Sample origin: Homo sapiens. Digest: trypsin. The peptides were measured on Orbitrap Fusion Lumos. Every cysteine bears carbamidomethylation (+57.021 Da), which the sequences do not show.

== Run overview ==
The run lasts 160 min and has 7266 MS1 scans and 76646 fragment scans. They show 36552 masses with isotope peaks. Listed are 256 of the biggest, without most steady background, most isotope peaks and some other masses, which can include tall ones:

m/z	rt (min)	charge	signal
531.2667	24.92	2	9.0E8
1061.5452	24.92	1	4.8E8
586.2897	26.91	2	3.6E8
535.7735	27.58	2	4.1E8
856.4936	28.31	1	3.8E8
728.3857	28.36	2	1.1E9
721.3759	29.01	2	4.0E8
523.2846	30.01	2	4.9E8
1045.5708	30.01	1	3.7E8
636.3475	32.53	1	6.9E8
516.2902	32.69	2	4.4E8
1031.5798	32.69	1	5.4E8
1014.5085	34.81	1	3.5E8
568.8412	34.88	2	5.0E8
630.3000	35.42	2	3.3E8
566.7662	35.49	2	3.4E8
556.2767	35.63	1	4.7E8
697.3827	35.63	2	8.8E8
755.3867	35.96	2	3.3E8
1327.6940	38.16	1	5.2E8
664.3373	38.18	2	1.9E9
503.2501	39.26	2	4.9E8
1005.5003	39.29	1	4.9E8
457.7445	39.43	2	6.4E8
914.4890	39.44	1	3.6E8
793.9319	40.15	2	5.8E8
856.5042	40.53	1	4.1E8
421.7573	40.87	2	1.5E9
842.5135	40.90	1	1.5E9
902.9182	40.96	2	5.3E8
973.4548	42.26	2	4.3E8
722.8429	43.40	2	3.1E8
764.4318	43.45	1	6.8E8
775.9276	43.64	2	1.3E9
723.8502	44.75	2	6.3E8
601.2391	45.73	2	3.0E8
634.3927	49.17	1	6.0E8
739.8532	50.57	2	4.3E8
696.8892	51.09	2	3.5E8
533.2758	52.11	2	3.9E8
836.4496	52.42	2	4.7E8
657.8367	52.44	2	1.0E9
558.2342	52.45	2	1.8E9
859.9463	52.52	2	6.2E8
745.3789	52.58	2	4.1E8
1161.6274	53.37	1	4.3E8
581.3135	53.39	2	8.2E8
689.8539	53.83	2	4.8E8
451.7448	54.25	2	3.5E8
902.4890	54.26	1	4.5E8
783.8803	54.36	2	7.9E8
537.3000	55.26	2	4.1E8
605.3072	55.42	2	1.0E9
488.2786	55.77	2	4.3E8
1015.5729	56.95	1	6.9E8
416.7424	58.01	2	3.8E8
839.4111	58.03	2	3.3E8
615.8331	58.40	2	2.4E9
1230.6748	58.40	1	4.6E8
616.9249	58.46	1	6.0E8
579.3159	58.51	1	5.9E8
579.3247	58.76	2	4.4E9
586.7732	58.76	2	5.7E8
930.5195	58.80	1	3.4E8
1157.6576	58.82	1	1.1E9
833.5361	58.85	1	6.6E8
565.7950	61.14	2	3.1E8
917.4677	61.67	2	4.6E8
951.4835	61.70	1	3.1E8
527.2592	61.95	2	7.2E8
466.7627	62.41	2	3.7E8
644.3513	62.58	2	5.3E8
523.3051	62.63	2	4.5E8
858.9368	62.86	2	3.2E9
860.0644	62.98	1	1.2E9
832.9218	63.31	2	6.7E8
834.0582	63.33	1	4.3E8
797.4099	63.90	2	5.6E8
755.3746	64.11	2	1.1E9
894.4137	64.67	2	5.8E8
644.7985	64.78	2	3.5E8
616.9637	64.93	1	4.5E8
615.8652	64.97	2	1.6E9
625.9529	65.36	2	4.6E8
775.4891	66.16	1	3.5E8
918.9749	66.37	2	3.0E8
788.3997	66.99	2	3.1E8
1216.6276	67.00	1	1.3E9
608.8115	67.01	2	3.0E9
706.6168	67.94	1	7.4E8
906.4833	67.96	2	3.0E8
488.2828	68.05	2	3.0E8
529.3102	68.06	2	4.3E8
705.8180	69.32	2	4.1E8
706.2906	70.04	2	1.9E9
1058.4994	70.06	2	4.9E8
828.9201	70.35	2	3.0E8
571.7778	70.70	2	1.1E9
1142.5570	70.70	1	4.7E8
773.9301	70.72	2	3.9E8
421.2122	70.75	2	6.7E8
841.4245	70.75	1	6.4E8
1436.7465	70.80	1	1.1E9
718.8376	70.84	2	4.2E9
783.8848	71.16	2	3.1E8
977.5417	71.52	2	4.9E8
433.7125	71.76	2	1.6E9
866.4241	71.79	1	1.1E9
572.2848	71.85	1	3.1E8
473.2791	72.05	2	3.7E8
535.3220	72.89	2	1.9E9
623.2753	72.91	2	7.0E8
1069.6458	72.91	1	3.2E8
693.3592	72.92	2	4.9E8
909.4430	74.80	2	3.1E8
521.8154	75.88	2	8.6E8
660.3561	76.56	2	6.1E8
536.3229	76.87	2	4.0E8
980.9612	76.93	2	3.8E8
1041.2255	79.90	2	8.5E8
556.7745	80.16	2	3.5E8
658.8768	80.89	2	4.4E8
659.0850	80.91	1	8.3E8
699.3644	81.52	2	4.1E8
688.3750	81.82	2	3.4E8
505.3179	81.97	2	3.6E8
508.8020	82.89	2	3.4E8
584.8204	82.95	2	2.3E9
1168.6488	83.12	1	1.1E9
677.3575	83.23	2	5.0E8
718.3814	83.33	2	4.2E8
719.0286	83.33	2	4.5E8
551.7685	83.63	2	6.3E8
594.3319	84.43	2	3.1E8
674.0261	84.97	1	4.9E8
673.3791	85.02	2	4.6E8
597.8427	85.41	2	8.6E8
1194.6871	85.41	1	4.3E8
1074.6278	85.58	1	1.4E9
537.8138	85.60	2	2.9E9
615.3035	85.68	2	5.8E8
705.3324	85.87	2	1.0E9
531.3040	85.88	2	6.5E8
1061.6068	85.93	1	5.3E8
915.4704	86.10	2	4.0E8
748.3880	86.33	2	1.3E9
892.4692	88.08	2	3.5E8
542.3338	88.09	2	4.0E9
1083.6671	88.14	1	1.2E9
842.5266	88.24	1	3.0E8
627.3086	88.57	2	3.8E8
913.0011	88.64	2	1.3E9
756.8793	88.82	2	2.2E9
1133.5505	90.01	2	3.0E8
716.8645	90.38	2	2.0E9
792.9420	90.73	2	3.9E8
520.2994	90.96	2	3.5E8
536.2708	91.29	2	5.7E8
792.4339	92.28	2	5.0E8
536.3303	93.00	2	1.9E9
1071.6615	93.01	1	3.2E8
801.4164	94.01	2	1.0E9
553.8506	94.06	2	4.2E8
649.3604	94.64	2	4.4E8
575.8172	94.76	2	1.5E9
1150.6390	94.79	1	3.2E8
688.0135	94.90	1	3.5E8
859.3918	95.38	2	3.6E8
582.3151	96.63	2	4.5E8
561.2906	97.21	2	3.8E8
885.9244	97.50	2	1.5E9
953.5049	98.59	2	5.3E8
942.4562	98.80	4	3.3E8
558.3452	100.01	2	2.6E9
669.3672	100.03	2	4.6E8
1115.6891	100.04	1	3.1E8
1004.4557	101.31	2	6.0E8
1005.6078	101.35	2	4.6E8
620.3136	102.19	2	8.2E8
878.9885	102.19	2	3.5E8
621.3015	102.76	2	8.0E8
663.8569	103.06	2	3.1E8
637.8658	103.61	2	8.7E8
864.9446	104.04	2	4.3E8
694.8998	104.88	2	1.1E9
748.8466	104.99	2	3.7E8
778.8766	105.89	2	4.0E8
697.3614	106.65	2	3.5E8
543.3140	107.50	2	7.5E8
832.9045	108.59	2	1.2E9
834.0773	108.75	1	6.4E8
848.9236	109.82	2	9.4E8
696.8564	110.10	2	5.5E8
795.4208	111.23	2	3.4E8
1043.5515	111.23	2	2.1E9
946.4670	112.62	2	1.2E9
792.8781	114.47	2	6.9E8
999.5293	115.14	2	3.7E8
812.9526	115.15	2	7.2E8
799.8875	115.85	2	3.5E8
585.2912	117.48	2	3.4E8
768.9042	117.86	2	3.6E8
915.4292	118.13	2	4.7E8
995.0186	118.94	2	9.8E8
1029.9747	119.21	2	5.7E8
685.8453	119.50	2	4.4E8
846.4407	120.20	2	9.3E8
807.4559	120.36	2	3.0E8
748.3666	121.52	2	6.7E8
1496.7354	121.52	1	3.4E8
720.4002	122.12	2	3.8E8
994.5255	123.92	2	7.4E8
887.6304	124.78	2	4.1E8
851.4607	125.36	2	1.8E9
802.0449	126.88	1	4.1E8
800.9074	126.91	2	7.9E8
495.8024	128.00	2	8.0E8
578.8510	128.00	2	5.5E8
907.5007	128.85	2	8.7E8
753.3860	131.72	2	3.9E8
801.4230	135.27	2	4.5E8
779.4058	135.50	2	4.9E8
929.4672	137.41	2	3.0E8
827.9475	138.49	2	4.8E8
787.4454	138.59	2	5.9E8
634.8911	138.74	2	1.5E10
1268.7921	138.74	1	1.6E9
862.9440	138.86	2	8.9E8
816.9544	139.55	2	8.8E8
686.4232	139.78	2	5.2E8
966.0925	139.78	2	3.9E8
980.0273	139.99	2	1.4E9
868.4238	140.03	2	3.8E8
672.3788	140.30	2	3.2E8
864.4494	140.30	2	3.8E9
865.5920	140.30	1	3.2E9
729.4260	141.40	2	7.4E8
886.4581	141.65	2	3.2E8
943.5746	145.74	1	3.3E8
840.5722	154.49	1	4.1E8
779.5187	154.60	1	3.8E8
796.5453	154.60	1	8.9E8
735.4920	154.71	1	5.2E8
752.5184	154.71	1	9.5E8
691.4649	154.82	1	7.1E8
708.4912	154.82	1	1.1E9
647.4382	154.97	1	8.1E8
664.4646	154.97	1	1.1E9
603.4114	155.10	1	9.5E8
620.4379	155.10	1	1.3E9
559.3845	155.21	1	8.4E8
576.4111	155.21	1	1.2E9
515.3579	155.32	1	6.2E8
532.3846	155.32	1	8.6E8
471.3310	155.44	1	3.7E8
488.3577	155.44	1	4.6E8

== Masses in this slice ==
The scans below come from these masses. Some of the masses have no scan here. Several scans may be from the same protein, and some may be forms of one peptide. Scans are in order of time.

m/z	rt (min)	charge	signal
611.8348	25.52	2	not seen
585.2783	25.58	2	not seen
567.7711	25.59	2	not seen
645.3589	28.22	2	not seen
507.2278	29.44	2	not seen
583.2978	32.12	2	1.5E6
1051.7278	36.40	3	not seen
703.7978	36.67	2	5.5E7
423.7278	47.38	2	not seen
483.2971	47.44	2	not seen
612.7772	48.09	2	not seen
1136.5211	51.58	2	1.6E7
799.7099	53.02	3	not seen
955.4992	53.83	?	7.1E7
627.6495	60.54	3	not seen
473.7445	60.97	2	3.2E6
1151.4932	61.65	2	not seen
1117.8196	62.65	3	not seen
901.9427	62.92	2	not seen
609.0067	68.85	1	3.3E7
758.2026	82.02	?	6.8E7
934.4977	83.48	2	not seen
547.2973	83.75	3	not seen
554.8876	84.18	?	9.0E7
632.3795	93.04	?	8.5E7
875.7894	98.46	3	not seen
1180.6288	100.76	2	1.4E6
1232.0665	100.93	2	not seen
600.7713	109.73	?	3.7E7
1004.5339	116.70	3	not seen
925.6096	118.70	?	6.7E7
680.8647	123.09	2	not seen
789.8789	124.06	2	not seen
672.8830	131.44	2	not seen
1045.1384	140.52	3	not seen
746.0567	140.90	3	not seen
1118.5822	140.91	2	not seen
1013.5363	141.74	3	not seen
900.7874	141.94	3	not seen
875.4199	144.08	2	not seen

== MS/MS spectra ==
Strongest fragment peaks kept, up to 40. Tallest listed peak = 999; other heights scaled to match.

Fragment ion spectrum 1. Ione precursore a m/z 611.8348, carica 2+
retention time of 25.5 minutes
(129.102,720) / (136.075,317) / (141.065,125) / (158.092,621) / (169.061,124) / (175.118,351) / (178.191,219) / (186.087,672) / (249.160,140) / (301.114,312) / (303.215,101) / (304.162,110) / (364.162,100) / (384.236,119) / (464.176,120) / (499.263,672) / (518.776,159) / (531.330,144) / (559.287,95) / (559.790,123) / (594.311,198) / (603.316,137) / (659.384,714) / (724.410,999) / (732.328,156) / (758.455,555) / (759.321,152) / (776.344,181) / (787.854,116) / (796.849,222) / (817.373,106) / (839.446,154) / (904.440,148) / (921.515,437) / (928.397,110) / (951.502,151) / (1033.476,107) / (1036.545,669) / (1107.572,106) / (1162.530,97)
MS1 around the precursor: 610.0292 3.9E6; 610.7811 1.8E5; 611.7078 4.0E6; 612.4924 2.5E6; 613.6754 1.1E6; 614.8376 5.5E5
Explained peaks: {"y1": 175.118, "y8": 724.410, "b3": 384.236, "b4": 499.263, "b10": 951.502, "y1-NH3": 158.092, "AGG internal": 186.087}
Sequence: LNRDPGLAGGPR
Confidence in the match: very likely
Protein: Retinal guanylyl cyclase 1 (GUCY2D, Q02846)

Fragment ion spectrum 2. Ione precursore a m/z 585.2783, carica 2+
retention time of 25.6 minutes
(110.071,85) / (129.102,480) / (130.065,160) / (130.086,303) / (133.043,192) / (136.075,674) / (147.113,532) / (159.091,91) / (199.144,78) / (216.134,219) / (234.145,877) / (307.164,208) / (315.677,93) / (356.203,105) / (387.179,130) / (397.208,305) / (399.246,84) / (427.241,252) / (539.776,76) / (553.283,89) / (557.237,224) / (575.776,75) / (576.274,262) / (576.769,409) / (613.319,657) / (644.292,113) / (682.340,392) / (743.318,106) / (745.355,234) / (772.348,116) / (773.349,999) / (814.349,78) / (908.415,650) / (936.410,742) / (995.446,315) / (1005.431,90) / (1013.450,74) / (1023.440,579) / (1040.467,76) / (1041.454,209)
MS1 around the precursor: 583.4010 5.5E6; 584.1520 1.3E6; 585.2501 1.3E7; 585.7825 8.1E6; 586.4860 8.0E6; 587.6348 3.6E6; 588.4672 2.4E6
Explained peaks: {"y1": 147.113, "y2": 234.145, "y3": 397.208, "y4": 557.237, "y5": 743.318, "y6": 814.349, "y8": 1013.450, "b3": 356.203, "b4": 427.241, "b5": 613.319, "b5^2": 307.164, "b6": 773.349, "b6^2": 387.179, "b7": 936.410, "b8": 1023.440, "y1-H2O": 129.102, "y1-NH3": 130.086, "y2-H2O": 216.134, "y8-H2O": 995.446, "b8-H2O": 1005.431, "a4": 399.246, "a6": 745.355, "a7": 908.415, "precursor-H2O^2": 576.274, "precursor-NH3^2": 576.769, "immonium C(cam)": 133.043, "immonium Y": 136.075, "immonium W": 159.091}
Sequence: RAQAWCYSK
Confidence in the match: near certain
Protein: Ras-related protein Rab-7a (RAB7A, P51149)

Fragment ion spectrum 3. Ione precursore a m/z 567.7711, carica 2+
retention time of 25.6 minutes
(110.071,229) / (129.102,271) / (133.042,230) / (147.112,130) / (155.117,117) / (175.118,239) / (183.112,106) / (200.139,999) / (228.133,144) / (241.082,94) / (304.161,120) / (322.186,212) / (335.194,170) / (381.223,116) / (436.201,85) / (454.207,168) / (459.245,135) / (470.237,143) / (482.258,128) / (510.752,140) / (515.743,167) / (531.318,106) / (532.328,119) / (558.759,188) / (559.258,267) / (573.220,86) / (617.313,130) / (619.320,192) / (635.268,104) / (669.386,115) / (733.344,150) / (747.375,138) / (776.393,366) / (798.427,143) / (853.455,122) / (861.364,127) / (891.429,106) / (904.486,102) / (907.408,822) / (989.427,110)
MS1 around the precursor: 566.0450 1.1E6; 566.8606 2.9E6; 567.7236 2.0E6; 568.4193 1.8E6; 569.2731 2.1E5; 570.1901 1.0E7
Explained peaks: {"y1": 147.112, "y3": 335.194, "y4": 482.258, "y5": 619.320, "y6": 747.375, "y7": 907.408, "y7^2": 454.207, "y8^2": 510.752, "b2": 228.133, "y1-H2O": 129.102, "b5-H2O": 635.268, "a2": 200.139, "precursor-H2O^2": 558.759, "precursor-NH3^2": 559.258, "CQHF internal": 573.220, "immonium H": 110.071, "immonium C(cam)": 133.042}
Sequence: NICQHFSTK
Confidence in the match: near certain
Protein: Maestro heat-like repeat-containing protein family member 1 (MROH1, Q8NDA8)

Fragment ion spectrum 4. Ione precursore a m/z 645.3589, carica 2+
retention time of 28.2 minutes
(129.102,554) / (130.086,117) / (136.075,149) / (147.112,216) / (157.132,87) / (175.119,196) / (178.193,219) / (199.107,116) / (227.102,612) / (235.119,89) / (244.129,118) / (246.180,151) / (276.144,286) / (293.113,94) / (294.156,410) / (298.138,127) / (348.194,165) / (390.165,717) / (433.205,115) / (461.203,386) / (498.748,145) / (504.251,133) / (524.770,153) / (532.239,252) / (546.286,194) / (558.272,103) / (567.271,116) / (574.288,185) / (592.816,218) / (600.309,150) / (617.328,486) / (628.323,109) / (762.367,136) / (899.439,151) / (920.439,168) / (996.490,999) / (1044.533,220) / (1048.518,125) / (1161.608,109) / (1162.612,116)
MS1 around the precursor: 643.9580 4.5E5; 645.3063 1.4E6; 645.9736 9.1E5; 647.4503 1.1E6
Explained peaks: {"y1": 147.112, "y2": 246.180, "y8": 920.439, "y9": 1048.518, "y9^2": 524.770, "y10": 1161.608, "b9": 1044.533, "y1-H2O": 129.102, "y1-NH3": 130.086, "y10 iso1": 1162.612}
Sequence: KLKEEMEGVVK
Confidence in the match: very likely
Protein: Serine/threonine-protein kinase TBK1 (TBK1, Q9UHD2)

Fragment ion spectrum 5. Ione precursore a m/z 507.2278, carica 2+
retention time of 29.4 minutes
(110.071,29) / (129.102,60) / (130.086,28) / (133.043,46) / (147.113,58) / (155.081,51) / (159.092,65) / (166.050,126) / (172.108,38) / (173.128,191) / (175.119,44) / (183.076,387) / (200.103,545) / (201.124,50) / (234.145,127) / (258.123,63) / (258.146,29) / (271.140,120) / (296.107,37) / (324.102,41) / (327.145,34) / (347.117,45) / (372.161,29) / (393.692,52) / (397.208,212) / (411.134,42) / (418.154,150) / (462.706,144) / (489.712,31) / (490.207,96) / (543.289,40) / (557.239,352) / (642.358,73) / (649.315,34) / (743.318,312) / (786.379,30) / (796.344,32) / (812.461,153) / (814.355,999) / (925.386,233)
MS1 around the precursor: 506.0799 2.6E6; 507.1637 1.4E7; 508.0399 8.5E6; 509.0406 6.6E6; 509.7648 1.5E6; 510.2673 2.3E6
Against scan 2, the neutral mass is about 156.10 Da lighter. Shared peaks include that scan's y1, y2, y3, y4, y5 and y6. Shifted by that mass: that scan's b3 to 200.103 (b2 here), b4 to 271.140 (b3 here).
Explained peaks: {"y1": 147.113, "y2": 234.145, "y3": 397.208, "y4": 557.239, "y5": 743.318, "y5^2": 372.161, "y6": 814.355, "b2": 200.103, "b3": 271.140, "y1-H2O": 129.102, "y1-NH3": 130.086, "y6-H2O": 796.344, "y7-NH3": 925.386, "y7-H2O^2": 462.706, "b2-NH3": 183.076, "a2": 172.108, "AW internal": 258.123, "CY-CO internal": 296.107, "CY internal": 324.102, "WC internal": 347.117, "CYS internal": 411.134, "AWC internal": 418.154, "immonium C(cam)": 133.043, "immonium W": 159.092}
Sequence: AQAWCYSK
Confidence in the match: near certain
Protein: Ras-related protein Rab-7a (RAB7A, P51149)
Probably co-isolated: TVGIVGNQPK, charge 2, m/z 506.79; its peaks: b2 201.124, b3 258.146, y5 543.289, y6 642.358, y8 812.461

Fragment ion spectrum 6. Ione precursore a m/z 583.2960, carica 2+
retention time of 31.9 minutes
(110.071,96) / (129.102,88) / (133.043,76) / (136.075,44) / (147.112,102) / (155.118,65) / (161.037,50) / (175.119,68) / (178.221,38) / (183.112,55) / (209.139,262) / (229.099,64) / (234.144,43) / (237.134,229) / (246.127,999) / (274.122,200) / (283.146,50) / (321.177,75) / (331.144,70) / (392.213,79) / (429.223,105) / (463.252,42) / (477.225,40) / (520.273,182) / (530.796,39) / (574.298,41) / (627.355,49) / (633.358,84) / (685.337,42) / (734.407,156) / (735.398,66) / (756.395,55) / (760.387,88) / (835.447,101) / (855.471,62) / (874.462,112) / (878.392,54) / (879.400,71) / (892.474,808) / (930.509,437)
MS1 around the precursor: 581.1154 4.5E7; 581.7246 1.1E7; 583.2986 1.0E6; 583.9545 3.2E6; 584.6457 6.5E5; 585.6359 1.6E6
Explained peaks: {"y1": 147.112, "y2": 234.144, "y3": 321.177, "y4": 392.213, "y5": 463.252, "y6": 520.273, "y7": 633.358, "y8": 734.407, "y9": 835.447, "y10": 892.474, "b2": 274.122, "b3": 331.144, "y1-H2O": 129.102, "y10-H2O": 874.462, "b7-H2O": 685.337, "a1": 133.043, "a2": 246.127, "precursor-H2O^2": 574.298}
Sequence: CIGTTLGAASSK
Confidence in the match: near certain
Protein: Maestro heat-like repeat-containing protein family member 1 (MROH1, Q8NDA8)

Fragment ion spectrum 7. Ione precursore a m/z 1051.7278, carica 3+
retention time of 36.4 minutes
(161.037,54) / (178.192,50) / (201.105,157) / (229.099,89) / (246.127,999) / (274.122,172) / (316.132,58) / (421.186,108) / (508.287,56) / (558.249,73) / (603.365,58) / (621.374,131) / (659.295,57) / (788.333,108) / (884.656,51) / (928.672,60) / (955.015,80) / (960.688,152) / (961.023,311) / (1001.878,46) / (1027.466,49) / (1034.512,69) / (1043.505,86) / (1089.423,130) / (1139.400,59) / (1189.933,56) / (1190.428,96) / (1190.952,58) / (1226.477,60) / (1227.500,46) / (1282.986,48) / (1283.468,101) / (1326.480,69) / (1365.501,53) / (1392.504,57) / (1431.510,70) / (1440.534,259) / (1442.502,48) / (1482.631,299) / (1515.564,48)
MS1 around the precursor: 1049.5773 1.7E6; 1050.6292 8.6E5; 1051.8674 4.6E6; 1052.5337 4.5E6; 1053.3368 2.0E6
Explained peaks: {"y3": 421.186, "y4": 558.249, "y5": 659.295, "y6": 788.333, "y9": 1089.423, "y10": 1226.477, "y12": 1515.564, "y16^2": 1001.878, "y18^2": 1139.400, "y19^2": 1189.933, "y20^2": 1282.986, "y21^2": 1326.480, "y23^2": 1440.534, "y23^3": 960.688, "b2": 274.122, "y23-H2O^2": 1431.510, "a2": 246.127, "PM-CO internal": 201.105, "PM internal": 229.099, "PMS internal": 316.132, "y23^3 iso1": 961.023, "y19^2 iso1": 1190.428}
Sequence: CIPMSWTCDKEDDCEHGEDETHCNK
Confidence in the match: near certain
Protein: Prolow-density lipoprotein receptor-related protein 1 (LRP1, Q07954)

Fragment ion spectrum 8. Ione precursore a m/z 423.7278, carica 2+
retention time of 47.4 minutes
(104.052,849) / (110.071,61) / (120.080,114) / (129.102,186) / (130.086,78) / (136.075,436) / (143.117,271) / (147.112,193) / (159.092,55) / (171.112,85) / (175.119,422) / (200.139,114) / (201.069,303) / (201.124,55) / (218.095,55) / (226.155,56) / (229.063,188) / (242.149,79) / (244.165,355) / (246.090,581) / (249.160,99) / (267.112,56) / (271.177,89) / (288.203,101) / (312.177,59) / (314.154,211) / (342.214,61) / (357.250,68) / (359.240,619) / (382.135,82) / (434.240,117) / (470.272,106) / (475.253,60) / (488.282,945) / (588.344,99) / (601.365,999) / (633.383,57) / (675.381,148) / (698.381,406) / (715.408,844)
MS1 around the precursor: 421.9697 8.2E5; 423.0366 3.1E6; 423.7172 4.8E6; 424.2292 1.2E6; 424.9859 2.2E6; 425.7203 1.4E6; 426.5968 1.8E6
Explained peaks: {"y1": 175.119, "y2": 288.203, "y3": 359.240, "y4": 488.282, "y5": 601.365, "y6": 715.408, "b2": 246.090, "y2-NH3": 271.177, "y3-NH3": 342.214, "y4-H2O": 470.272, "y6-NH3": 698.381, "b2-NH3": 229.063, "a2": 218.095, "immonium M": 104.052}
Sequence: MNIEALR
Confidence in the match: near certain
Protein: Alpha-catulin (CTNNAL1, Q9UBT7)

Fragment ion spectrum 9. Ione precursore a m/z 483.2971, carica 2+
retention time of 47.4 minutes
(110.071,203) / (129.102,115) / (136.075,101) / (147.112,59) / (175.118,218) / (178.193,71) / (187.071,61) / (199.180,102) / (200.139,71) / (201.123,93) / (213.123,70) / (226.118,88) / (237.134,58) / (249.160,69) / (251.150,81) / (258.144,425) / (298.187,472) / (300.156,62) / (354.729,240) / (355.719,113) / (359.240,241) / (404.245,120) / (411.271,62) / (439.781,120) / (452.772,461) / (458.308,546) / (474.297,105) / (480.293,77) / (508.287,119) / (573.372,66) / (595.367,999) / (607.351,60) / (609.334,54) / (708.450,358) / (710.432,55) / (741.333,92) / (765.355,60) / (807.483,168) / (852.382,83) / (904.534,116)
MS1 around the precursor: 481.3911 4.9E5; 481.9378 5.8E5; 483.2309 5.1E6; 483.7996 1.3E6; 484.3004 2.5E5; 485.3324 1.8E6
Explained peaks: {"y1": 175.118, "y3": 359.240, "y4": 458.308, "y5": 595.367, "y5^2": 298.187, "y6": 708.450, "y6^2": 354.729, "y7^2": 411.271, "y8^2": 439.781, "b3": 258.144, "b5": 508.287, "b6": 607.351, "a5": 480.293, "precursor-H2O^2": 474.297, "HV internal": 237.134, "LH internal": 251.150, "immonium H": 110.071}
Sequence: SGLLHVAIR
Confidence in the match: near certain
Protein: Maestro heat-like repeat-containing protein family member 1 (MROH1, Q8NDA8)

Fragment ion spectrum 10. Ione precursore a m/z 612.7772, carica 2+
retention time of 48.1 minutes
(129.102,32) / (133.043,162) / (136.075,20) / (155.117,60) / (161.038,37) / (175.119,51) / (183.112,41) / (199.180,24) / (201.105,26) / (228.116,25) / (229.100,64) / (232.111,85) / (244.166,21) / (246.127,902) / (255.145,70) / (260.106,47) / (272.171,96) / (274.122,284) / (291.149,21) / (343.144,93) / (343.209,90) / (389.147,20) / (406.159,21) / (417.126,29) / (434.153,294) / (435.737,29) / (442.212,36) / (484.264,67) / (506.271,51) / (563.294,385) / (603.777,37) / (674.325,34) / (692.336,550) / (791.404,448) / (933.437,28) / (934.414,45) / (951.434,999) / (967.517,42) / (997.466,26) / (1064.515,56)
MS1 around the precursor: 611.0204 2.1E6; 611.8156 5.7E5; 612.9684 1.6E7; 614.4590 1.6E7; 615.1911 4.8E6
Explained peaks: {"y1": 175.119, "y2": 272.171, "y3": 343.209, "y4": 506.271, "y5": 563.294, "y6": 692.336, "y7": 791.404, "y8": 951.434, "y9": 1064.515, "b2": 274.122, "b3": 434.153, "y2-NH3": 255.145, "y6-H2O": 674.325, "y8-NH3": 934.414, "a1": 133.043, "a2": 246.127, "a3": 406.159, "precursor-H2O^2": 603.777, "CV-CO internal": 232.111, "CV internal": 260.106, "CVE internal": 389.147, "immonium Y": 136.075}
Sequence: CLCVEGYAPR
Confidence in the match: near certain
Protein: Prolow-density lipoprotein receptor-related protein 1 (LRP1, Q07954)

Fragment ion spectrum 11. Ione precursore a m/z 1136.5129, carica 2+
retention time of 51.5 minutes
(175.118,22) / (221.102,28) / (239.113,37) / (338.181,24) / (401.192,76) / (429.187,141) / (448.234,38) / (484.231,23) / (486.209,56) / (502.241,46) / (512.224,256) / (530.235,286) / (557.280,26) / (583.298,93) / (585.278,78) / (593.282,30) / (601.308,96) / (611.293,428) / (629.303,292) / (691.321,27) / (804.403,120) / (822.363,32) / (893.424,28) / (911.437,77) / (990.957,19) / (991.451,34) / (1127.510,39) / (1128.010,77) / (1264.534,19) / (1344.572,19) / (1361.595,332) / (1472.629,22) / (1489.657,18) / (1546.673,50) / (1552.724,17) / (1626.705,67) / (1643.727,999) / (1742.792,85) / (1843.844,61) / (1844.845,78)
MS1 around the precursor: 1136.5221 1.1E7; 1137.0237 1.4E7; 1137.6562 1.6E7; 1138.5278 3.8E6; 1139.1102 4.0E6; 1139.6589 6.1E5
Explained peaks: {"y1": 175.118, "y3": 448.234, "y5": 691.321, "y6": 804.403, "y10": 1264.534, "y11": 1361.595, "y12": 1489.657, "y13": 1546.673, "y14": 1643.727, "y14^2": 822.363, "y15": 1742.792, "y16": 1843.844, "y17^2": 990.957, "b4": 429.187, "b5": 530.235, "b6": 629.303, "b9": 911.437, "y11-NH3": 1344.572, "y12-NH3": 1472.629, "y14-NH3": 1626.705, "b5-H2O": 512.224, "b6-H2O": 611.293, "b9-H2O": 893.424, "a4": 401.192, "a5": 502.241, "a6": 601.308, "precursor-H2O^2": 1127.510, "precursor-NH3^2": 1128.010, "HT-H2O internal": 221.102, "HT internal": 239.113, "HTV internal": 338.181, "y17^2 iso1": 991.451, "y16 iso1": 1844.845}
Sequence: SGFHTVPGQPGCQDINECLR
Confidence in the match: near certain
Protein: Prolow-density lipoprotein receptor-related protein 1 (LRP1, Q07954)

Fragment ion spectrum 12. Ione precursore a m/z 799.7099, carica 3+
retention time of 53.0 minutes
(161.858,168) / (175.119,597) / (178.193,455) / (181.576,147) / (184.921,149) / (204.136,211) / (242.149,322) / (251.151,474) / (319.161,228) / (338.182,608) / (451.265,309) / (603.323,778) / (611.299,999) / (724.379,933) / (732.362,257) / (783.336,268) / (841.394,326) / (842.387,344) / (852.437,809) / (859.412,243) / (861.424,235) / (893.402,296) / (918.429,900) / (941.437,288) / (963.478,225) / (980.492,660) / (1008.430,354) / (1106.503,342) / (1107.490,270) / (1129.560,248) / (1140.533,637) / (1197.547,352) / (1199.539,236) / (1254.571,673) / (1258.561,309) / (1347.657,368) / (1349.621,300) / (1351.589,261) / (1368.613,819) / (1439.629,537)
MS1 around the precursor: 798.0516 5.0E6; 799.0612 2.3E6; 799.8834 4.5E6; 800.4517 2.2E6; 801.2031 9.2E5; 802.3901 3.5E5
Explained peaks: {"y1": 175.119, "y2": 338.182, "y3": 451.265, "y4": 611.299, "y5": 724.379, "y6": 852.437, "y7": 980.492, "y8": 1140.533, "y9": 1197.547, "y10": 1254.571, "y11": 1368.613, "b8": 859.412, "y7-NH3": 963.478, "y11-NH3": 1351.589, "b8-H2O": 841.394, "b8-NH3": 842.387, "QL internal": 242.149}
Sequence: QKGTNVCAVANGGCQQLCLYR
Confidence in the match: near certain
Protein: Prolow-density lipoprotein receptor-related protein 1 (LRP1, Q07954)

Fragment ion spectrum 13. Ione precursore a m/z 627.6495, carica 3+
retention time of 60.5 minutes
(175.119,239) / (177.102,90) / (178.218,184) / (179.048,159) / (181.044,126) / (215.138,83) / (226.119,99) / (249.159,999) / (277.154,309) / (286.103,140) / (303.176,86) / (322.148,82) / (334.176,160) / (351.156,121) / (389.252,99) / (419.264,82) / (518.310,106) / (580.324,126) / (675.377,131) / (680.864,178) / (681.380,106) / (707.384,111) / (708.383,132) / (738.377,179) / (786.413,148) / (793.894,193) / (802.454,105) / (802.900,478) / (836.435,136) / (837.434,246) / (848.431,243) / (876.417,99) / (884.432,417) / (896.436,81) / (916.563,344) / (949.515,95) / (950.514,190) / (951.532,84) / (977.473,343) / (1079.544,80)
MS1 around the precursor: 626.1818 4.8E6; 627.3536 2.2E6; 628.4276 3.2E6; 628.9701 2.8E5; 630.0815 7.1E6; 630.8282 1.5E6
Explained peaks: {"y3": 389.252, "y6": 802.454, "y11^2": 680.864, "y12^2": 738.377, "y13^2": 802.900, "y14^2": 884.432, "b2": 277.154, "y13-H2O^2": 793.894, "a2": 249.159}
Sequence: LYEDSDDLKNWINKK
Confidence in the match: very likely
Protein: Spectrin alpha chain, erythrocytic 1 (SPTA1, P02549)

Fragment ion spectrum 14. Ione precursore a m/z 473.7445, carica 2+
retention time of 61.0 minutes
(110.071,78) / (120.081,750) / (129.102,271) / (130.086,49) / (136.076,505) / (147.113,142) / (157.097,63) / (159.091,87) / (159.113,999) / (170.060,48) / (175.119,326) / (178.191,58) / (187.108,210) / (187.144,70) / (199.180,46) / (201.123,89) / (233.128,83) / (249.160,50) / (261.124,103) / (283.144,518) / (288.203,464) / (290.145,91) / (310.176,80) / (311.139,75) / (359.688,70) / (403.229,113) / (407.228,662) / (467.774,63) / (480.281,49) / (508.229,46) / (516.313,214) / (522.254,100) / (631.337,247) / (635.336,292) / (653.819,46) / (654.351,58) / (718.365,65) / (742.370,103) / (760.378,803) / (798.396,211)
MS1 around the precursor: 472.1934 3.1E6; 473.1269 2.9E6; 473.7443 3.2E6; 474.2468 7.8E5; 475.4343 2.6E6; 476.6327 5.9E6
Explained peaks: {"y1": 175.119, "y2": 290.145, "y3": 403.229, "y4": 516.313, "y5": 631.337, "y6": 760.378, "b2": 187.108, "y6-H2O": 742.370, "a2": 159.113}
Sequence: SVEDLLDR
Confidence in the match: near certain
Protein: SAM and SH3 domain-containing protein 1 (SASH1, O94885)
Probably co-isolated: FYIDPYK, charge 2, m/z 473.24; its peaks: y1 147.113, y2 310.176, b2 311.139, y3 407.228, y4 522.254, y5 635.336, y6 798.396

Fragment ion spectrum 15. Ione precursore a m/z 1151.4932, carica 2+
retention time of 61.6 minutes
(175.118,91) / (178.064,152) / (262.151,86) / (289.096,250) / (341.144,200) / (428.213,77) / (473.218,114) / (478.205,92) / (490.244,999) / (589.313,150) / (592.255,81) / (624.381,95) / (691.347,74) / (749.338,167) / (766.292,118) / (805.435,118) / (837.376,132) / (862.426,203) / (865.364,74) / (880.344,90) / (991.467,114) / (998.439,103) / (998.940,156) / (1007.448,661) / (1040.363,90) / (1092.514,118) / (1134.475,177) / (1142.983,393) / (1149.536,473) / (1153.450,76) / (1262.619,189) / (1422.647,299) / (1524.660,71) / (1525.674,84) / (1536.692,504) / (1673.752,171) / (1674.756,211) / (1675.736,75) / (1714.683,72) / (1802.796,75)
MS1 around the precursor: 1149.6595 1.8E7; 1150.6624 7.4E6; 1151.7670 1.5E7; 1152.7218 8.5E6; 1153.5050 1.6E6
Explained peaks: {"y1": 175.118, "y2": 262.151, "y4": 490.244, "y5": 589.313, "y6": 749.338, "y7": 862.426, "y8": 991.467, "y9": 1092.514, "y10": 1149.536, "y11": 1262.619, "y12": 1422.647, "y13": 1536.692, "y14": 1673.752, "y14^2": 837.376, "y15": 1802.796, "y17^2": 1007.448, "b2": 289.096, "b6": 766.292, "b8": 1040.363, "b9": 1153.450, "y4-NH3": 473.218, "y17-H2O^2": 998.439, "y17-NH3^2": 998.940, "precursor-NH3^2": 1142.983, "PNE internal": 341.144, "PNEH internal": 478.205, "y14 iso1": 1674.756}
Sequence: CQPNEHNCLGTELCVPMSR
Confidence in the match: near certain
Protein: Prolow-density lipoprotein receptor-related protein 1 (LRP1, Q07954)

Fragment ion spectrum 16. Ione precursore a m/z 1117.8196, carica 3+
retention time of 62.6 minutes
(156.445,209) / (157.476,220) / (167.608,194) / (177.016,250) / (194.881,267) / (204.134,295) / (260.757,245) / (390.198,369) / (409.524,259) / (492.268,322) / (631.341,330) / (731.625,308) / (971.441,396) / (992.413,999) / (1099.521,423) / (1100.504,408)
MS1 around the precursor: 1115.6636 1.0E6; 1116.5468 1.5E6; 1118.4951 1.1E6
Explained peaks: {"y2": 204.134, "y4": 390.198, "y6": 631.341, "b8": 992.413}
Sequence: LGCQHHCVPTLDGPTCYCNSSFQLQADGK selected as M+1
Confidence in the match: toss-up
Protein: Prolow-density lipoprotein receptor-related protein 1 (LRP1, Q07954), if the peptide is right

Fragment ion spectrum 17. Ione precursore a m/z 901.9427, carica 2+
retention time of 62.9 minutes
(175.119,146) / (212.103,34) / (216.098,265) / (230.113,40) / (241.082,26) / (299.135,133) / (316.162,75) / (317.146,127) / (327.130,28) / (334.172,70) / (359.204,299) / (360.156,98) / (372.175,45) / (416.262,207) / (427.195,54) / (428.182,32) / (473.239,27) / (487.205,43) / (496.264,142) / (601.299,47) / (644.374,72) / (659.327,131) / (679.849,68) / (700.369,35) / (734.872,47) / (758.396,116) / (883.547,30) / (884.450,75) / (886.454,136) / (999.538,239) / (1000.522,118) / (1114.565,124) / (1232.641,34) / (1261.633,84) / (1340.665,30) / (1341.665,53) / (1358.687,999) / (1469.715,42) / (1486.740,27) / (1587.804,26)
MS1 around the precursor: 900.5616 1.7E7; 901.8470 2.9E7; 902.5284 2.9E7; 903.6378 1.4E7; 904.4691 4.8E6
Explained peaks: {"y1": 175.119, "y3": 359.204, "y4": 496.264, "y5": 659.327, "y6": 758.396, "y7": 886.454, "y8": 999.538, "y9": 1114.565, "y10": 1261.633, "y11": 1358.687, "y11^2": 679.849, "y12": 1486.740, "y13": 1587.804, "b2": 216.098, "b3": 317.146, "y11-H2O": 1340.665, "y11-NH3": 1341.665, "y12-NH3": 1469.715, "y12-H2O^2": 734.872, "b3-H2O": 299.135, "b4-H2O": 427.195, "b4-NH3": 428.182, "TQ-H2O internal": 212.103, "TQ internal": 230.113, "PFD internal": 360.156, "PFDL internal": 473.239, "PFDLQ internal": 601.299, "PFDLQV internal": 700.369}
Sequence: TNTQPFDLQVYHPSR
Confidence in the match: near certain
Protein: Prolow-density lipoprotein receptor-related protein 1 (LRP1, Q07954)

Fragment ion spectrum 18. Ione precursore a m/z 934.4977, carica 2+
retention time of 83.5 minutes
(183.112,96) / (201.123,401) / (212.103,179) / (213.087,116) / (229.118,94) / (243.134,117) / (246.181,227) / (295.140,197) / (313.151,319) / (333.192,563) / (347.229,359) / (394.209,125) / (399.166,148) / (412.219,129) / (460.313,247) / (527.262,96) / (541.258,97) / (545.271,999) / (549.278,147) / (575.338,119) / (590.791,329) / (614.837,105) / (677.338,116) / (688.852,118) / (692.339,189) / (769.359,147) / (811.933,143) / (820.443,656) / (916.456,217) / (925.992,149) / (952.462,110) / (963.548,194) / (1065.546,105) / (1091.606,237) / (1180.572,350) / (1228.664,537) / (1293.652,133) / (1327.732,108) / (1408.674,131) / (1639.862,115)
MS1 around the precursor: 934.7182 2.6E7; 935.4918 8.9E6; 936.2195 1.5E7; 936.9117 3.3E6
Explained peaks: {"y2": 246.181, "y3": 347.229, "y4": 460.313, "y5": 575.338, "y8": 963.548, "y9": 1091.606, "y10": 1228.664, "y10^2": 614.837, "y11": 1327.732, "y14": 1639.862, "y14^2": 820.443, "b2": 229.118, "b5": 541.258, "b10": 1180.572, "b10^2": 590.791, "b11": 1293.652, "b12": 1408.674, "y14-NH3^2": 811.933, "a2": 201.123, "precursor-NH3^2": 925.992, "PN internal": 212.103, "PNT-H2O internal": 295.140, "PNT internal": 313.151, "VPNT internal": 412.219, "PNTVH internal": 549.278, "PNTVHQ internal": 677.338}
Sequence: EVPNTVHQFQLDITVK
Confidence in the match: near certain
Protein: NADH dehydrogenase [ubiquinone] 1 alpha subcomplex subunit 6 (NDUFA6, P56556)

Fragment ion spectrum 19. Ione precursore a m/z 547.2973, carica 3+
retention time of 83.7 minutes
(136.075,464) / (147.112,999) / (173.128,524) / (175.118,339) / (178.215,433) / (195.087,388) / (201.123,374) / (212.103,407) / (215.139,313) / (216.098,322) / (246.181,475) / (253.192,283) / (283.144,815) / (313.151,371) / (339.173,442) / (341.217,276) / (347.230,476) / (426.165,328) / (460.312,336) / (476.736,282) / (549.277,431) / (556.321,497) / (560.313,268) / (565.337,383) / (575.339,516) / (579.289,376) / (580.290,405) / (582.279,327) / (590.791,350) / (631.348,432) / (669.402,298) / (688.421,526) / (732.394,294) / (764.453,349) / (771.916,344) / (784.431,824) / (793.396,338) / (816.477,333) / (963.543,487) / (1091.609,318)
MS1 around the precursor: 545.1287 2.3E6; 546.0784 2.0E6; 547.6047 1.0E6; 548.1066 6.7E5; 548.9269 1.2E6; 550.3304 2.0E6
Against scan 18, the neutral mass is about 228.11 Da lighter. Recurring here: that scan's y2, y3, y4, y5, y8 and y9. Moved by the same mass, divided by the ion's charge: that scan's b5 to 313.151 (b3 here), b10^2 to 476.736 (b8^2 here).
Explained peaks: {"y1": 147.112, "y2": 246.181, "y3": 347.230, "y4": 460.312, "y5": 575.339, "y6": 688.421, "y7": 816.477, "y8": 963.543, "y9": 1091.609, "y13^2": 771.916, "b2": 212.103, "b3": 313.151, "b5": 549.277, "b6^2": 339.173, "b8^2": 476.736, "b10^2": 590.791, "b10-NH3^2": 582.279, "TV-CO internal": 173.128, "TV internal": 201.123, "IT internal": 215.139, "NT internal": 216.098}
Sequence: PNTVHQFQLDITVK
Confidence in the match: near certain
Protein: NADH dehydrogenase [ubiquinone] 1 alpha subcomplex subunit 6 (NDUFA6, P56556)

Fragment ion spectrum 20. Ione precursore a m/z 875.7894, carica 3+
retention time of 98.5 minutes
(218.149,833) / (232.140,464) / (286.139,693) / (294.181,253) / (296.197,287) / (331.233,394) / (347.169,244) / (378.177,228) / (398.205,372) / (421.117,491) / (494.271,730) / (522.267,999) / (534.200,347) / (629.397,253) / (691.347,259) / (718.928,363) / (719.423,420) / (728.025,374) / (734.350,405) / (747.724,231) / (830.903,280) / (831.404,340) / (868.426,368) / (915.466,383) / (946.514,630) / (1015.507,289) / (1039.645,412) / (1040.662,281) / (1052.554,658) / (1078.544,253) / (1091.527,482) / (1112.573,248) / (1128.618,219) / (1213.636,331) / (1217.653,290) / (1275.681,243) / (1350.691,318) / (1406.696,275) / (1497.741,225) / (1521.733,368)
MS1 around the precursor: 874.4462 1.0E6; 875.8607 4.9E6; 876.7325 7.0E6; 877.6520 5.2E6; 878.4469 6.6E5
Explained peaks: {"y2": 218.149, "y3": 331.233, "y6": 629.397, "y11": 1213.636, "y12": 1350.691, "y17^2": 946.514, "y19^2": 1052.554, "b3": 286.139, "b5": 522.267, "b7": 734.350, "b8": 831.404, "b12": 1275.681, "b20^2": 1091.527, "a5": 494.271}
Sequence: DGLVHPDPAILFHTCHSVGQIIAK
Confidence in the match: near certain
Protein: Maestro heat-like repeat-containing protein family member 1 (MROH1, Q8NDA8)

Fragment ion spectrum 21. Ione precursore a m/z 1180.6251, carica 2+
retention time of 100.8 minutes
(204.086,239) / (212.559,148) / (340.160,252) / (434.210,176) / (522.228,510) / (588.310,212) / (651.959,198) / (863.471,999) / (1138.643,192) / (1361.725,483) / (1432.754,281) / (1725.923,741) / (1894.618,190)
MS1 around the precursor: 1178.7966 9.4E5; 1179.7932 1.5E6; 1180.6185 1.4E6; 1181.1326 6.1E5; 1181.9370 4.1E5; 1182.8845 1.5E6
Explained peaks: {"y5": 588.310, "y12": 1361.725, "y13": 1432.754, "y16": 1725.923, "y16^2": 863.471, "b6": 522.228, "PGQG internal": 340.160, "AHQP internal": 434.210}
Sequence: (pyro)-QAPGQGLPPVAPILNAHQPSTQR
Confidence in the match: toss-up
Protein: Integrin alpha-7 (ITGA7, Q13683), if the peptide is right

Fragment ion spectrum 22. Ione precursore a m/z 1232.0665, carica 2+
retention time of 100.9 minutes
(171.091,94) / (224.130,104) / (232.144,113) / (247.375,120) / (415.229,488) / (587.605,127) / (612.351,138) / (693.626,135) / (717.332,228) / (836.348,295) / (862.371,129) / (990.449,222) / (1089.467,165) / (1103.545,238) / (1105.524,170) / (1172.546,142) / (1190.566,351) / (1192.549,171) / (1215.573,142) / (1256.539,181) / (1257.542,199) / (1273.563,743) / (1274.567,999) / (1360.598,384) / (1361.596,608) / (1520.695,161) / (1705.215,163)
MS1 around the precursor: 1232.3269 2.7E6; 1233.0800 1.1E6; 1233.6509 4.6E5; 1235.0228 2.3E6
Explained peaks: {"y4": 415.229, "y7": 836.348, "y10": 1089.467, "y12": 1273.563, "y13": 1360.598, "b5": 717.332, "b7": 990.449, "b8": 1103.545, "b9": 1190.566, "y12-NH3": 1256.539, "b9-H2O": 1172.546, "y12-NH3 iso1": 1257.542, "y12 iso1": 1274.567, "y13 iso1": 1361.596}
Sequence: KCEWLCLLSPSGPVCTCPNGK
Confidence in the match: very likely
Protein: Prolow-density lipoprotein receptor-related protein 1 (LRP1, Q07954)

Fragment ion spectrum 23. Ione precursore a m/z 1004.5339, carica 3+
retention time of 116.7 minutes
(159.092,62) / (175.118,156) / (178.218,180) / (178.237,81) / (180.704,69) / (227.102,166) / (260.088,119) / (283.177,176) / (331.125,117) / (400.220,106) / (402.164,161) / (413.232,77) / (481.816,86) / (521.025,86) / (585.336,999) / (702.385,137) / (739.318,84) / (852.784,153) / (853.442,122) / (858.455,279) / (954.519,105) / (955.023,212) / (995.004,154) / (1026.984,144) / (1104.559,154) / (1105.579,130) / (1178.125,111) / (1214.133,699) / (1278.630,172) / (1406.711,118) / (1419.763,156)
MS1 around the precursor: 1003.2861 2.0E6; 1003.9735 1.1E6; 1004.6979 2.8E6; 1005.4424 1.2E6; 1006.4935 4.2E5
Explained peaks: {"y1": 175.118, "y5": 585.336, "y16^2": 954.519, "b10": 1104.559, "b21^2": 1214.133, "y3-NH3": 400.220, "PE internal": 227.102, "immonium W": 159.092, "y16^2 iso1": 955.023}
Sequence: VLPEPPRAEDQLWTAPELLRDPALER
Confidence in the match: toss-up
Protein: Retinal guanylyl cyclase 1 (GUCY2D, Q02846), if the peptide is right

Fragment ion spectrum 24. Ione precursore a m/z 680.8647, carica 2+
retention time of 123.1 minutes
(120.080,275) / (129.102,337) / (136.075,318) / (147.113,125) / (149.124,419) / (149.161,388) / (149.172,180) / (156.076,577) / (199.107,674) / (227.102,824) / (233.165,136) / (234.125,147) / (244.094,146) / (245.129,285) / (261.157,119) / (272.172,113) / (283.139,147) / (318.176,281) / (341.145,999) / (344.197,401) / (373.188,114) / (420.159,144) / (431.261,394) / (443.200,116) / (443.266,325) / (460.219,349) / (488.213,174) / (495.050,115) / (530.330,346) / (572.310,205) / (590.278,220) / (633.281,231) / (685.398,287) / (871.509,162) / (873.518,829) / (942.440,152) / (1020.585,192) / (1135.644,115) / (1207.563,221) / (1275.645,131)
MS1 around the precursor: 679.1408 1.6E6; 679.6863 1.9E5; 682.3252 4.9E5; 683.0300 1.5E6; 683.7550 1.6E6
Explained peaks: {"y1": 147.113, "y2": 261.157, "y3": 318.176, "y4": 431.261, "y5": 530.330, "y8": 873.518, "y9": 1020.585, "b2": 227.102, "b3": 341.145, "b4": 488.213, "y1-H2O": 129.102, "a2": 199.107, "a4": 460.219, "EN internal": 244.094, "FP internal": 245.129, "PFV internal": 344.197, "PFVV internal": 443.266, "immonium F": 120.080}
Sequence: PENFPFVVLGNK
Confidence in the match: near certain
Protein: Ras-related protein Rab-7a (RAB7A, P51149)

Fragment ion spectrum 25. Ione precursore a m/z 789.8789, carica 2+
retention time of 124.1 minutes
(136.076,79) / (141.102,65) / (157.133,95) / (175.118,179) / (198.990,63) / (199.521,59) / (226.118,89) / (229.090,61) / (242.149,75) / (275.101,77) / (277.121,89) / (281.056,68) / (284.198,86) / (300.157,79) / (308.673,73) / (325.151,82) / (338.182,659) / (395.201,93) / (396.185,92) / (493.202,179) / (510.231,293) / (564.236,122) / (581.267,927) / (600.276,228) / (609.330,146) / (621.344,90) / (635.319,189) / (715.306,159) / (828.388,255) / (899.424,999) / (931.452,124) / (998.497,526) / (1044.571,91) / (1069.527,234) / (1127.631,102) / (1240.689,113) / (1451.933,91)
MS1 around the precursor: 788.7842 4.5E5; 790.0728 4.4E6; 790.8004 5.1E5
Explained peaks: {"y1": 175.118, "y2": 338.182, "y4": 600.276, "y5": 715.306, "y6": 828.388, "y7": 899.424, "y8": 998.497, "y9": 1069.527, "b4": 396.185, "b5": 510.231, "b6": 581.267, "b5-NH3": 493.202, "b6-NH3": 564.236, "AVA internal": 242.149, "VAL internal": 284.198, "ALD internal": 300.157, "immonium Y": 136.076}
Sequence: (pyro)-QGLNNAVALDFDYR
Confidence in the match: near certain
Protein: Prolow-density lipoprotein receptor-related protein 1 (LRP1, Q07954)

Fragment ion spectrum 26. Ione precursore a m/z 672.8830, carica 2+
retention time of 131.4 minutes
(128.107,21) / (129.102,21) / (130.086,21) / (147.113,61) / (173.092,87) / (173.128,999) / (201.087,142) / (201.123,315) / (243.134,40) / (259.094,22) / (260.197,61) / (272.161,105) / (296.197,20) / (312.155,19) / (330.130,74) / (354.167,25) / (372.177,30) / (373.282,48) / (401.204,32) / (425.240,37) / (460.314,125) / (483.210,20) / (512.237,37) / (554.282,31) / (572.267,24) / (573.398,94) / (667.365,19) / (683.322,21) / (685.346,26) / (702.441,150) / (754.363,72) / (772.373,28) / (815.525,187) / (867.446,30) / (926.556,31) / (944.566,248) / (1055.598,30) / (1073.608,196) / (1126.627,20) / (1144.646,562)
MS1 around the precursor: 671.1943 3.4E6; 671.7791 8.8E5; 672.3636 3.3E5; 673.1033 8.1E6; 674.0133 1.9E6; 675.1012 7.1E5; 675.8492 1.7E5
Explained peaks: {"y1": 147.113, "y2": 260.197, "y3": 373.282, "y4": 460.314, "y5": 573.398, "y6": 702.441, "y7": 815.525, "y8": 944.566, "y9": 1073.608, "y10": 1144.646, "b2": 201.123, "b3": 272.161, "b4": 401.204, "b7": 772.373, "y1-H2O": 129.102, "y1-NH3": 130.086, "y8-H2O": 926.556, "y9-H2O": 1055.598, "y10-H2O": 1126.627, "b5-H2O": 512.237, "b7-H2O": 754.363, "b8-H2O": 867.446, "a2": 173.128, "AE-CO internal": 173.092, "AE internal": 201.087, "EL internal": 243.134, "EE internal": 259.094, "AEE internal": 330.130, "EEL-H2O internal": 354.167, "EEL internal": 372.177}
Sequence: SIAEELELSILK
Confidence in the match: near certain
Protein: Alpha-catulin (CTNNAL1, Q9UBT7)

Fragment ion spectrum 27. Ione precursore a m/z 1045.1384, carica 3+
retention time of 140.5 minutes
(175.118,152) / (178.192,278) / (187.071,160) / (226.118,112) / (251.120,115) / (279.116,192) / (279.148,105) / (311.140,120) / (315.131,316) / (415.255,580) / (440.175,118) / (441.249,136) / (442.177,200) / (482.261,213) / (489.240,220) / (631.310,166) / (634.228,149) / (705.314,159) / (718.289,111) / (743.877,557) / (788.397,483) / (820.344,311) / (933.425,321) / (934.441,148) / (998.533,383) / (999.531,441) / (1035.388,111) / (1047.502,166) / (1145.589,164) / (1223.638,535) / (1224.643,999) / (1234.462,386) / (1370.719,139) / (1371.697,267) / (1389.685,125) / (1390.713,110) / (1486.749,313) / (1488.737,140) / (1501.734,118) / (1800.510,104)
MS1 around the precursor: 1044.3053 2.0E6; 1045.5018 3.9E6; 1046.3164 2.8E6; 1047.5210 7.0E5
Explained peaks: {"y1": 175.118, "y5": 489.240, "y7": 705.314, "y8": 820.344, "y9": 933.425, "y13": 1389.685, "y14": 1486.749, "y14^2": 743.877, "b2": 187.071, "b3": 315.131, "y13-H2O": 1371.697, "PPFV internal": 441.249, "PGFCGD internal": 634.228}
Sequence: DAQVPGFCGDLGGDEEPPFVLLDTDAAGDR
Confidence in the match: very likely
Protein: Retinal guanylyl cyclase 1 (GUCY2D, Q02846)

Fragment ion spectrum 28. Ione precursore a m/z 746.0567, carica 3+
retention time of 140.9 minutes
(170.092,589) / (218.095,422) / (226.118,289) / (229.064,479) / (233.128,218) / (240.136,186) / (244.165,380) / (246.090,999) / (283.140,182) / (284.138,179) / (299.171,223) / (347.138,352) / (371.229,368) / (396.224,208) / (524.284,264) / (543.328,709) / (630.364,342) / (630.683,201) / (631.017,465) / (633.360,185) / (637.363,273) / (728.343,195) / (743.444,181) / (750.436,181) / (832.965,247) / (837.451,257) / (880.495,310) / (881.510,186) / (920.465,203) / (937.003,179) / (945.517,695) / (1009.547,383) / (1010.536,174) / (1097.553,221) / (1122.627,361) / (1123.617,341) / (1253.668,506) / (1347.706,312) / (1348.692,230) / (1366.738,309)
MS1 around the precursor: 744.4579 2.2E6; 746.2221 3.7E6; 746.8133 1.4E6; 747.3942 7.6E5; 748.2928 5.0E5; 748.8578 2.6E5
Explained peaks: {"y4": 543.328, "y5": 630.364, "y6": 743.444, "y7": 880.495, "y8": 1009.547, "y9": 1122.627, "y10": 1253.668, "y14^2": 832.965, "y16^2": 945.517, "y16^3": 630.683, "b2": 246.090, "b3": 347.138, "y16-NH3^2": 937.003, "b2-NH3": 229.064, "a2": 218.095, "PQ internal": 226.118, "PQG internal": 283.140, "PW internal": 284.138, "QGL internal": 299.171, "PQGL internal": 396.224, "PQGLQ internal": 524.284, "PQGLQI internal": 637.363}
Sequence: NMTPQGLQIMIEHLSPWIK
Confidence in the match: near certain
Protein: Maestro heat-like repeat-containing protein family member 1 (MROH1, Q8NDA8)

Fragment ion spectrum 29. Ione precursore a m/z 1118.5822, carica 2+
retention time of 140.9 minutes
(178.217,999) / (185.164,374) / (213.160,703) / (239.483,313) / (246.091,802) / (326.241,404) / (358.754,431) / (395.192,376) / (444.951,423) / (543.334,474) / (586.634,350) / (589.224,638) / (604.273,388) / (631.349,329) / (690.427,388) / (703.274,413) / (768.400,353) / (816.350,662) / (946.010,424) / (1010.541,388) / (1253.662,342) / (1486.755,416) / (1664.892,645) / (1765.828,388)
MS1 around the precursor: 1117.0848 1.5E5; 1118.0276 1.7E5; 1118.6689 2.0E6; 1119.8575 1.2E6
The same neutral mass as scan 28, at another charge and at about the same time. Shared peaks include scan 28's b2, y4 and y10.
Explained peaks: {"y4": 543.334, "y10": 1253.662, "y14": 1664.892, "b2": 246.091}
Sequence: NMTPQGLQIMIEHLSPWIK
Confidence in the match: toss-up
Protein: Maestro heat-like repeat-containing protein family member 1 (MROH1, Q8NDA8), if the peptide is right

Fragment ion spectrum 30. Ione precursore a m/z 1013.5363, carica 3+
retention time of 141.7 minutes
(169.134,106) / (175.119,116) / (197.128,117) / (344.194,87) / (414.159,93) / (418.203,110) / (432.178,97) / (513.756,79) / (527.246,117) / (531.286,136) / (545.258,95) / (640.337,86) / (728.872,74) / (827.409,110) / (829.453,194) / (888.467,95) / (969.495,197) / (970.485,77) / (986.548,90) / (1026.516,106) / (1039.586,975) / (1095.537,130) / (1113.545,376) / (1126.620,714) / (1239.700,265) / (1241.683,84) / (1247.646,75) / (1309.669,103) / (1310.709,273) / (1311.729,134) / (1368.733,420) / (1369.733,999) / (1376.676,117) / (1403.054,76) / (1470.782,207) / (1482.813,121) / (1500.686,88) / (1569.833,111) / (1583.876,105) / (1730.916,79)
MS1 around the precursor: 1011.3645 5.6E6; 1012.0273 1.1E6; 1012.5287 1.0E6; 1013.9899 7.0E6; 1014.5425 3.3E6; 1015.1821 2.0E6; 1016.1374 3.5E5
Explained peaks: none made
Sequence: unassigned

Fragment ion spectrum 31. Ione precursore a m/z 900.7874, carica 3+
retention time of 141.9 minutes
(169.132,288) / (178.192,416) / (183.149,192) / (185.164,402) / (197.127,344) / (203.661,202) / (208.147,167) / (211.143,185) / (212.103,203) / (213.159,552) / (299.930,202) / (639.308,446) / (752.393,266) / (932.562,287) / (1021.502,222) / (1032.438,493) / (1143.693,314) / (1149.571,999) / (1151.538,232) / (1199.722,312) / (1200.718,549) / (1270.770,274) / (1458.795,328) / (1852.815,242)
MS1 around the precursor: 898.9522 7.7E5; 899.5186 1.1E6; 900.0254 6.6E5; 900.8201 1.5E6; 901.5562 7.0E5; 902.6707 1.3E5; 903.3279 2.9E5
Explained peaks: {"y7": 639.308, "y8": 752.393, "y11": 1149.571, "y14": 1458.795, "b9": 1032.438}
Sequence: ELVCAGECLPLPVLPNWIGGGYGTK
Confidence in the match: toss-up
Protein: Sclerostin domain-containing protein 1 (SOSTDC1, Q6X4U4), if the peptide is right

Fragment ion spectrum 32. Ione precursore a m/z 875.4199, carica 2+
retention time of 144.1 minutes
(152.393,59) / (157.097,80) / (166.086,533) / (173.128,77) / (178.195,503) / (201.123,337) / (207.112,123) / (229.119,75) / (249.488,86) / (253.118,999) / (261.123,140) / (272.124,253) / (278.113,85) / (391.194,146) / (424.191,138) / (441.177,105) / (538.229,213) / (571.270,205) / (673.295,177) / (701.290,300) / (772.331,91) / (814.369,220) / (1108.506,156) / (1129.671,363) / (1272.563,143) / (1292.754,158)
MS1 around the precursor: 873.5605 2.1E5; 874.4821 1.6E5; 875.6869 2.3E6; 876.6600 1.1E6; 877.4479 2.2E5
Explained peaks: {"y1": 166.086, "y2": 253.118, "b2": 157.097, "b3": 272.124, "b6": 571.270, "NYI internal": 391.194, "YYN internal": 441.177, "PYYN internal": 538.229, "PYYNY internal": 701.290}
Sequence: GVDLDAPYYNYIISF
Confidence in the match: very likely
Protein: Prolow-density lipoprotein receptor-related protein 1 (LRP1, Q07954)

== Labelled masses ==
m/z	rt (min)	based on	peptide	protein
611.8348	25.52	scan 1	LNRDPGLAGGPR	GUCY2D
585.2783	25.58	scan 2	RAQAWCYSK	RAB7A
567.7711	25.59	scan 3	NICQHFSTK	MROH1
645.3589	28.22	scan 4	KLKEEMEGVVK	TBK1
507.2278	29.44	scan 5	AQAWCYSK	RAB7A
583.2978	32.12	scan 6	CIGTTLGAASSK	MROH1
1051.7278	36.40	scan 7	CIPMSWTCDKEDDCEHGEDETHCNK	LRP1
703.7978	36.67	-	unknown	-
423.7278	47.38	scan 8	MNIEALR	CTNNAL1
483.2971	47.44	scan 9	SGLLHVAIR	MROH1
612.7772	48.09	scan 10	CLCVEGYAPR	LRP1
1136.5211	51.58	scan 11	SGFHTVPGQPGCQDINECLR	LRP1
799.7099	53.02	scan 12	QKGTNVCAVANGGCQQLCLYR	LRP1
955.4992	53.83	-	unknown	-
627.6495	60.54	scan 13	LYEDSDDLKNWINKK	SPTA1
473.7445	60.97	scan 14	SVEDLLDR	SASH1
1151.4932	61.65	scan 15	CQPNEHNCLGTELCVPMSR	LRP1
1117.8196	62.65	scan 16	LGCQHHCVPTLDGPTCYCNSSFQLQADGK selected as M+1 (uncertain)	LRP1, if the peptide is right
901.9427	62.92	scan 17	TNTQPFDLQVYHPSR	LRP1
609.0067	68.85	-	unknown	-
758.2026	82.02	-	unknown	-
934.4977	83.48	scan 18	EVPNTVHQFQLDITVK	NDUFA6
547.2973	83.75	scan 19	PNTVHQFQLDITVK	NDUFA6
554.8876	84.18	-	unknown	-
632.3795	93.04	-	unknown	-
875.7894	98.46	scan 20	DGLVHPDPAILFHTCHSVGQIIAK	MROH1
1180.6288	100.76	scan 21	(pyro)-QAPGQGLPPVAPILNAHQPSTQR (uncertain)	ITGA7, if the peptide is right
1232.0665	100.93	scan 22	KCEWLCLLSPSGPVCTCPNGK	LRP1
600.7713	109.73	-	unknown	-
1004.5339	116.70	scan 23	VLPEPPRAEDQLWTAPELLRDPALER (uncertain)	GUCY2D, if the peptide is right
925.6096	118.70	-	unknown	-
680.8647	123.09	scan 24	PENFPFVVLGNK	RAB7A
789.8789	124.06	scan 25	(pyro)-QGLNNAVALDFDYR	LRP1
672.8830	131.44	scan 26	SIAEELELSILK	CTNNAL1
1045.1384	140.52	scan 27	DAQVPGFCGDLGGDEEPPFVLLDTDAAGDR	GUCY2D
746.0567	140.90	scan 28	NMTPQGLQIMIEHLSPWIK	MROH1
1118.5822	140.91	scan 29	NMTPQGLQIMIEHLSPWIK (uncertain)	MROH1, if the peptide is right
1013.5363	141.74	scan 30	unknown	-
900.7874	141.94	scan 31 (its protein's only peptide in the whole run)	ELVCAGECLPLPVLPNWIGGGYGTK (uncertain)	SOSTDC1, if the peptide is right (rests on one peptide)
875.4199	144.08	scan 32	GVDLDAPYYNYIISF	LRP1

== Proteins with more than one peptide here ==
- Scans 1 and 27: 2 peptides of Retinal guanylyl cyclase 1 (GUCY2D, Q02846). These scans cover residues 84-95 and 384-413 of its 1103 residues. Scan 23 may belong here too.
- Scans 2, 5 and 24: 3 peptides of Ras-related protein Rab-7a (RAB7A, P51149). These scans cover residues 115-126 and 138-146 of its 207 residues.
- Scans 3, 6, 9, 20 and 28: 5 peptides of Maestro heat-like repeat-containing protein family member 1 (MROH1, Q8NDA8). These scans cover residues 651-662, 767-775, 911-929, 1021-1044 and 1445-1453 of its 1641 residues. Scan 29 may belong here too.
- Scans 7, 10, 11, 12, 15, 17, 22, 25 and 32: 9 peptides of Prolow-density lipoprotein receptor-related protein 1 (LRP1, Q07954). These scans cover residues 72-90, 1518-1532, 1595-1609, 2153-2173, 2708-2732, 3005-3014, 3054-3067, 3811-3830 and 4155-4175 of its 4544 residues. Scan 16 may belong here too.
- Scans 8 and 26: 2 peptides of Alpha-catulin (CTNNAL1, Q9UBT7). These scans cover residues 301-307 and 374-385 of its 734 residues.
- Scans 18 and 19: 2 peptides of NADH dehydrogenase [ubiquinone] 1 alpha subcomplex subunit 6 (NDUFA6, P56556). These scans cover residues 42-57 of its 128 residues.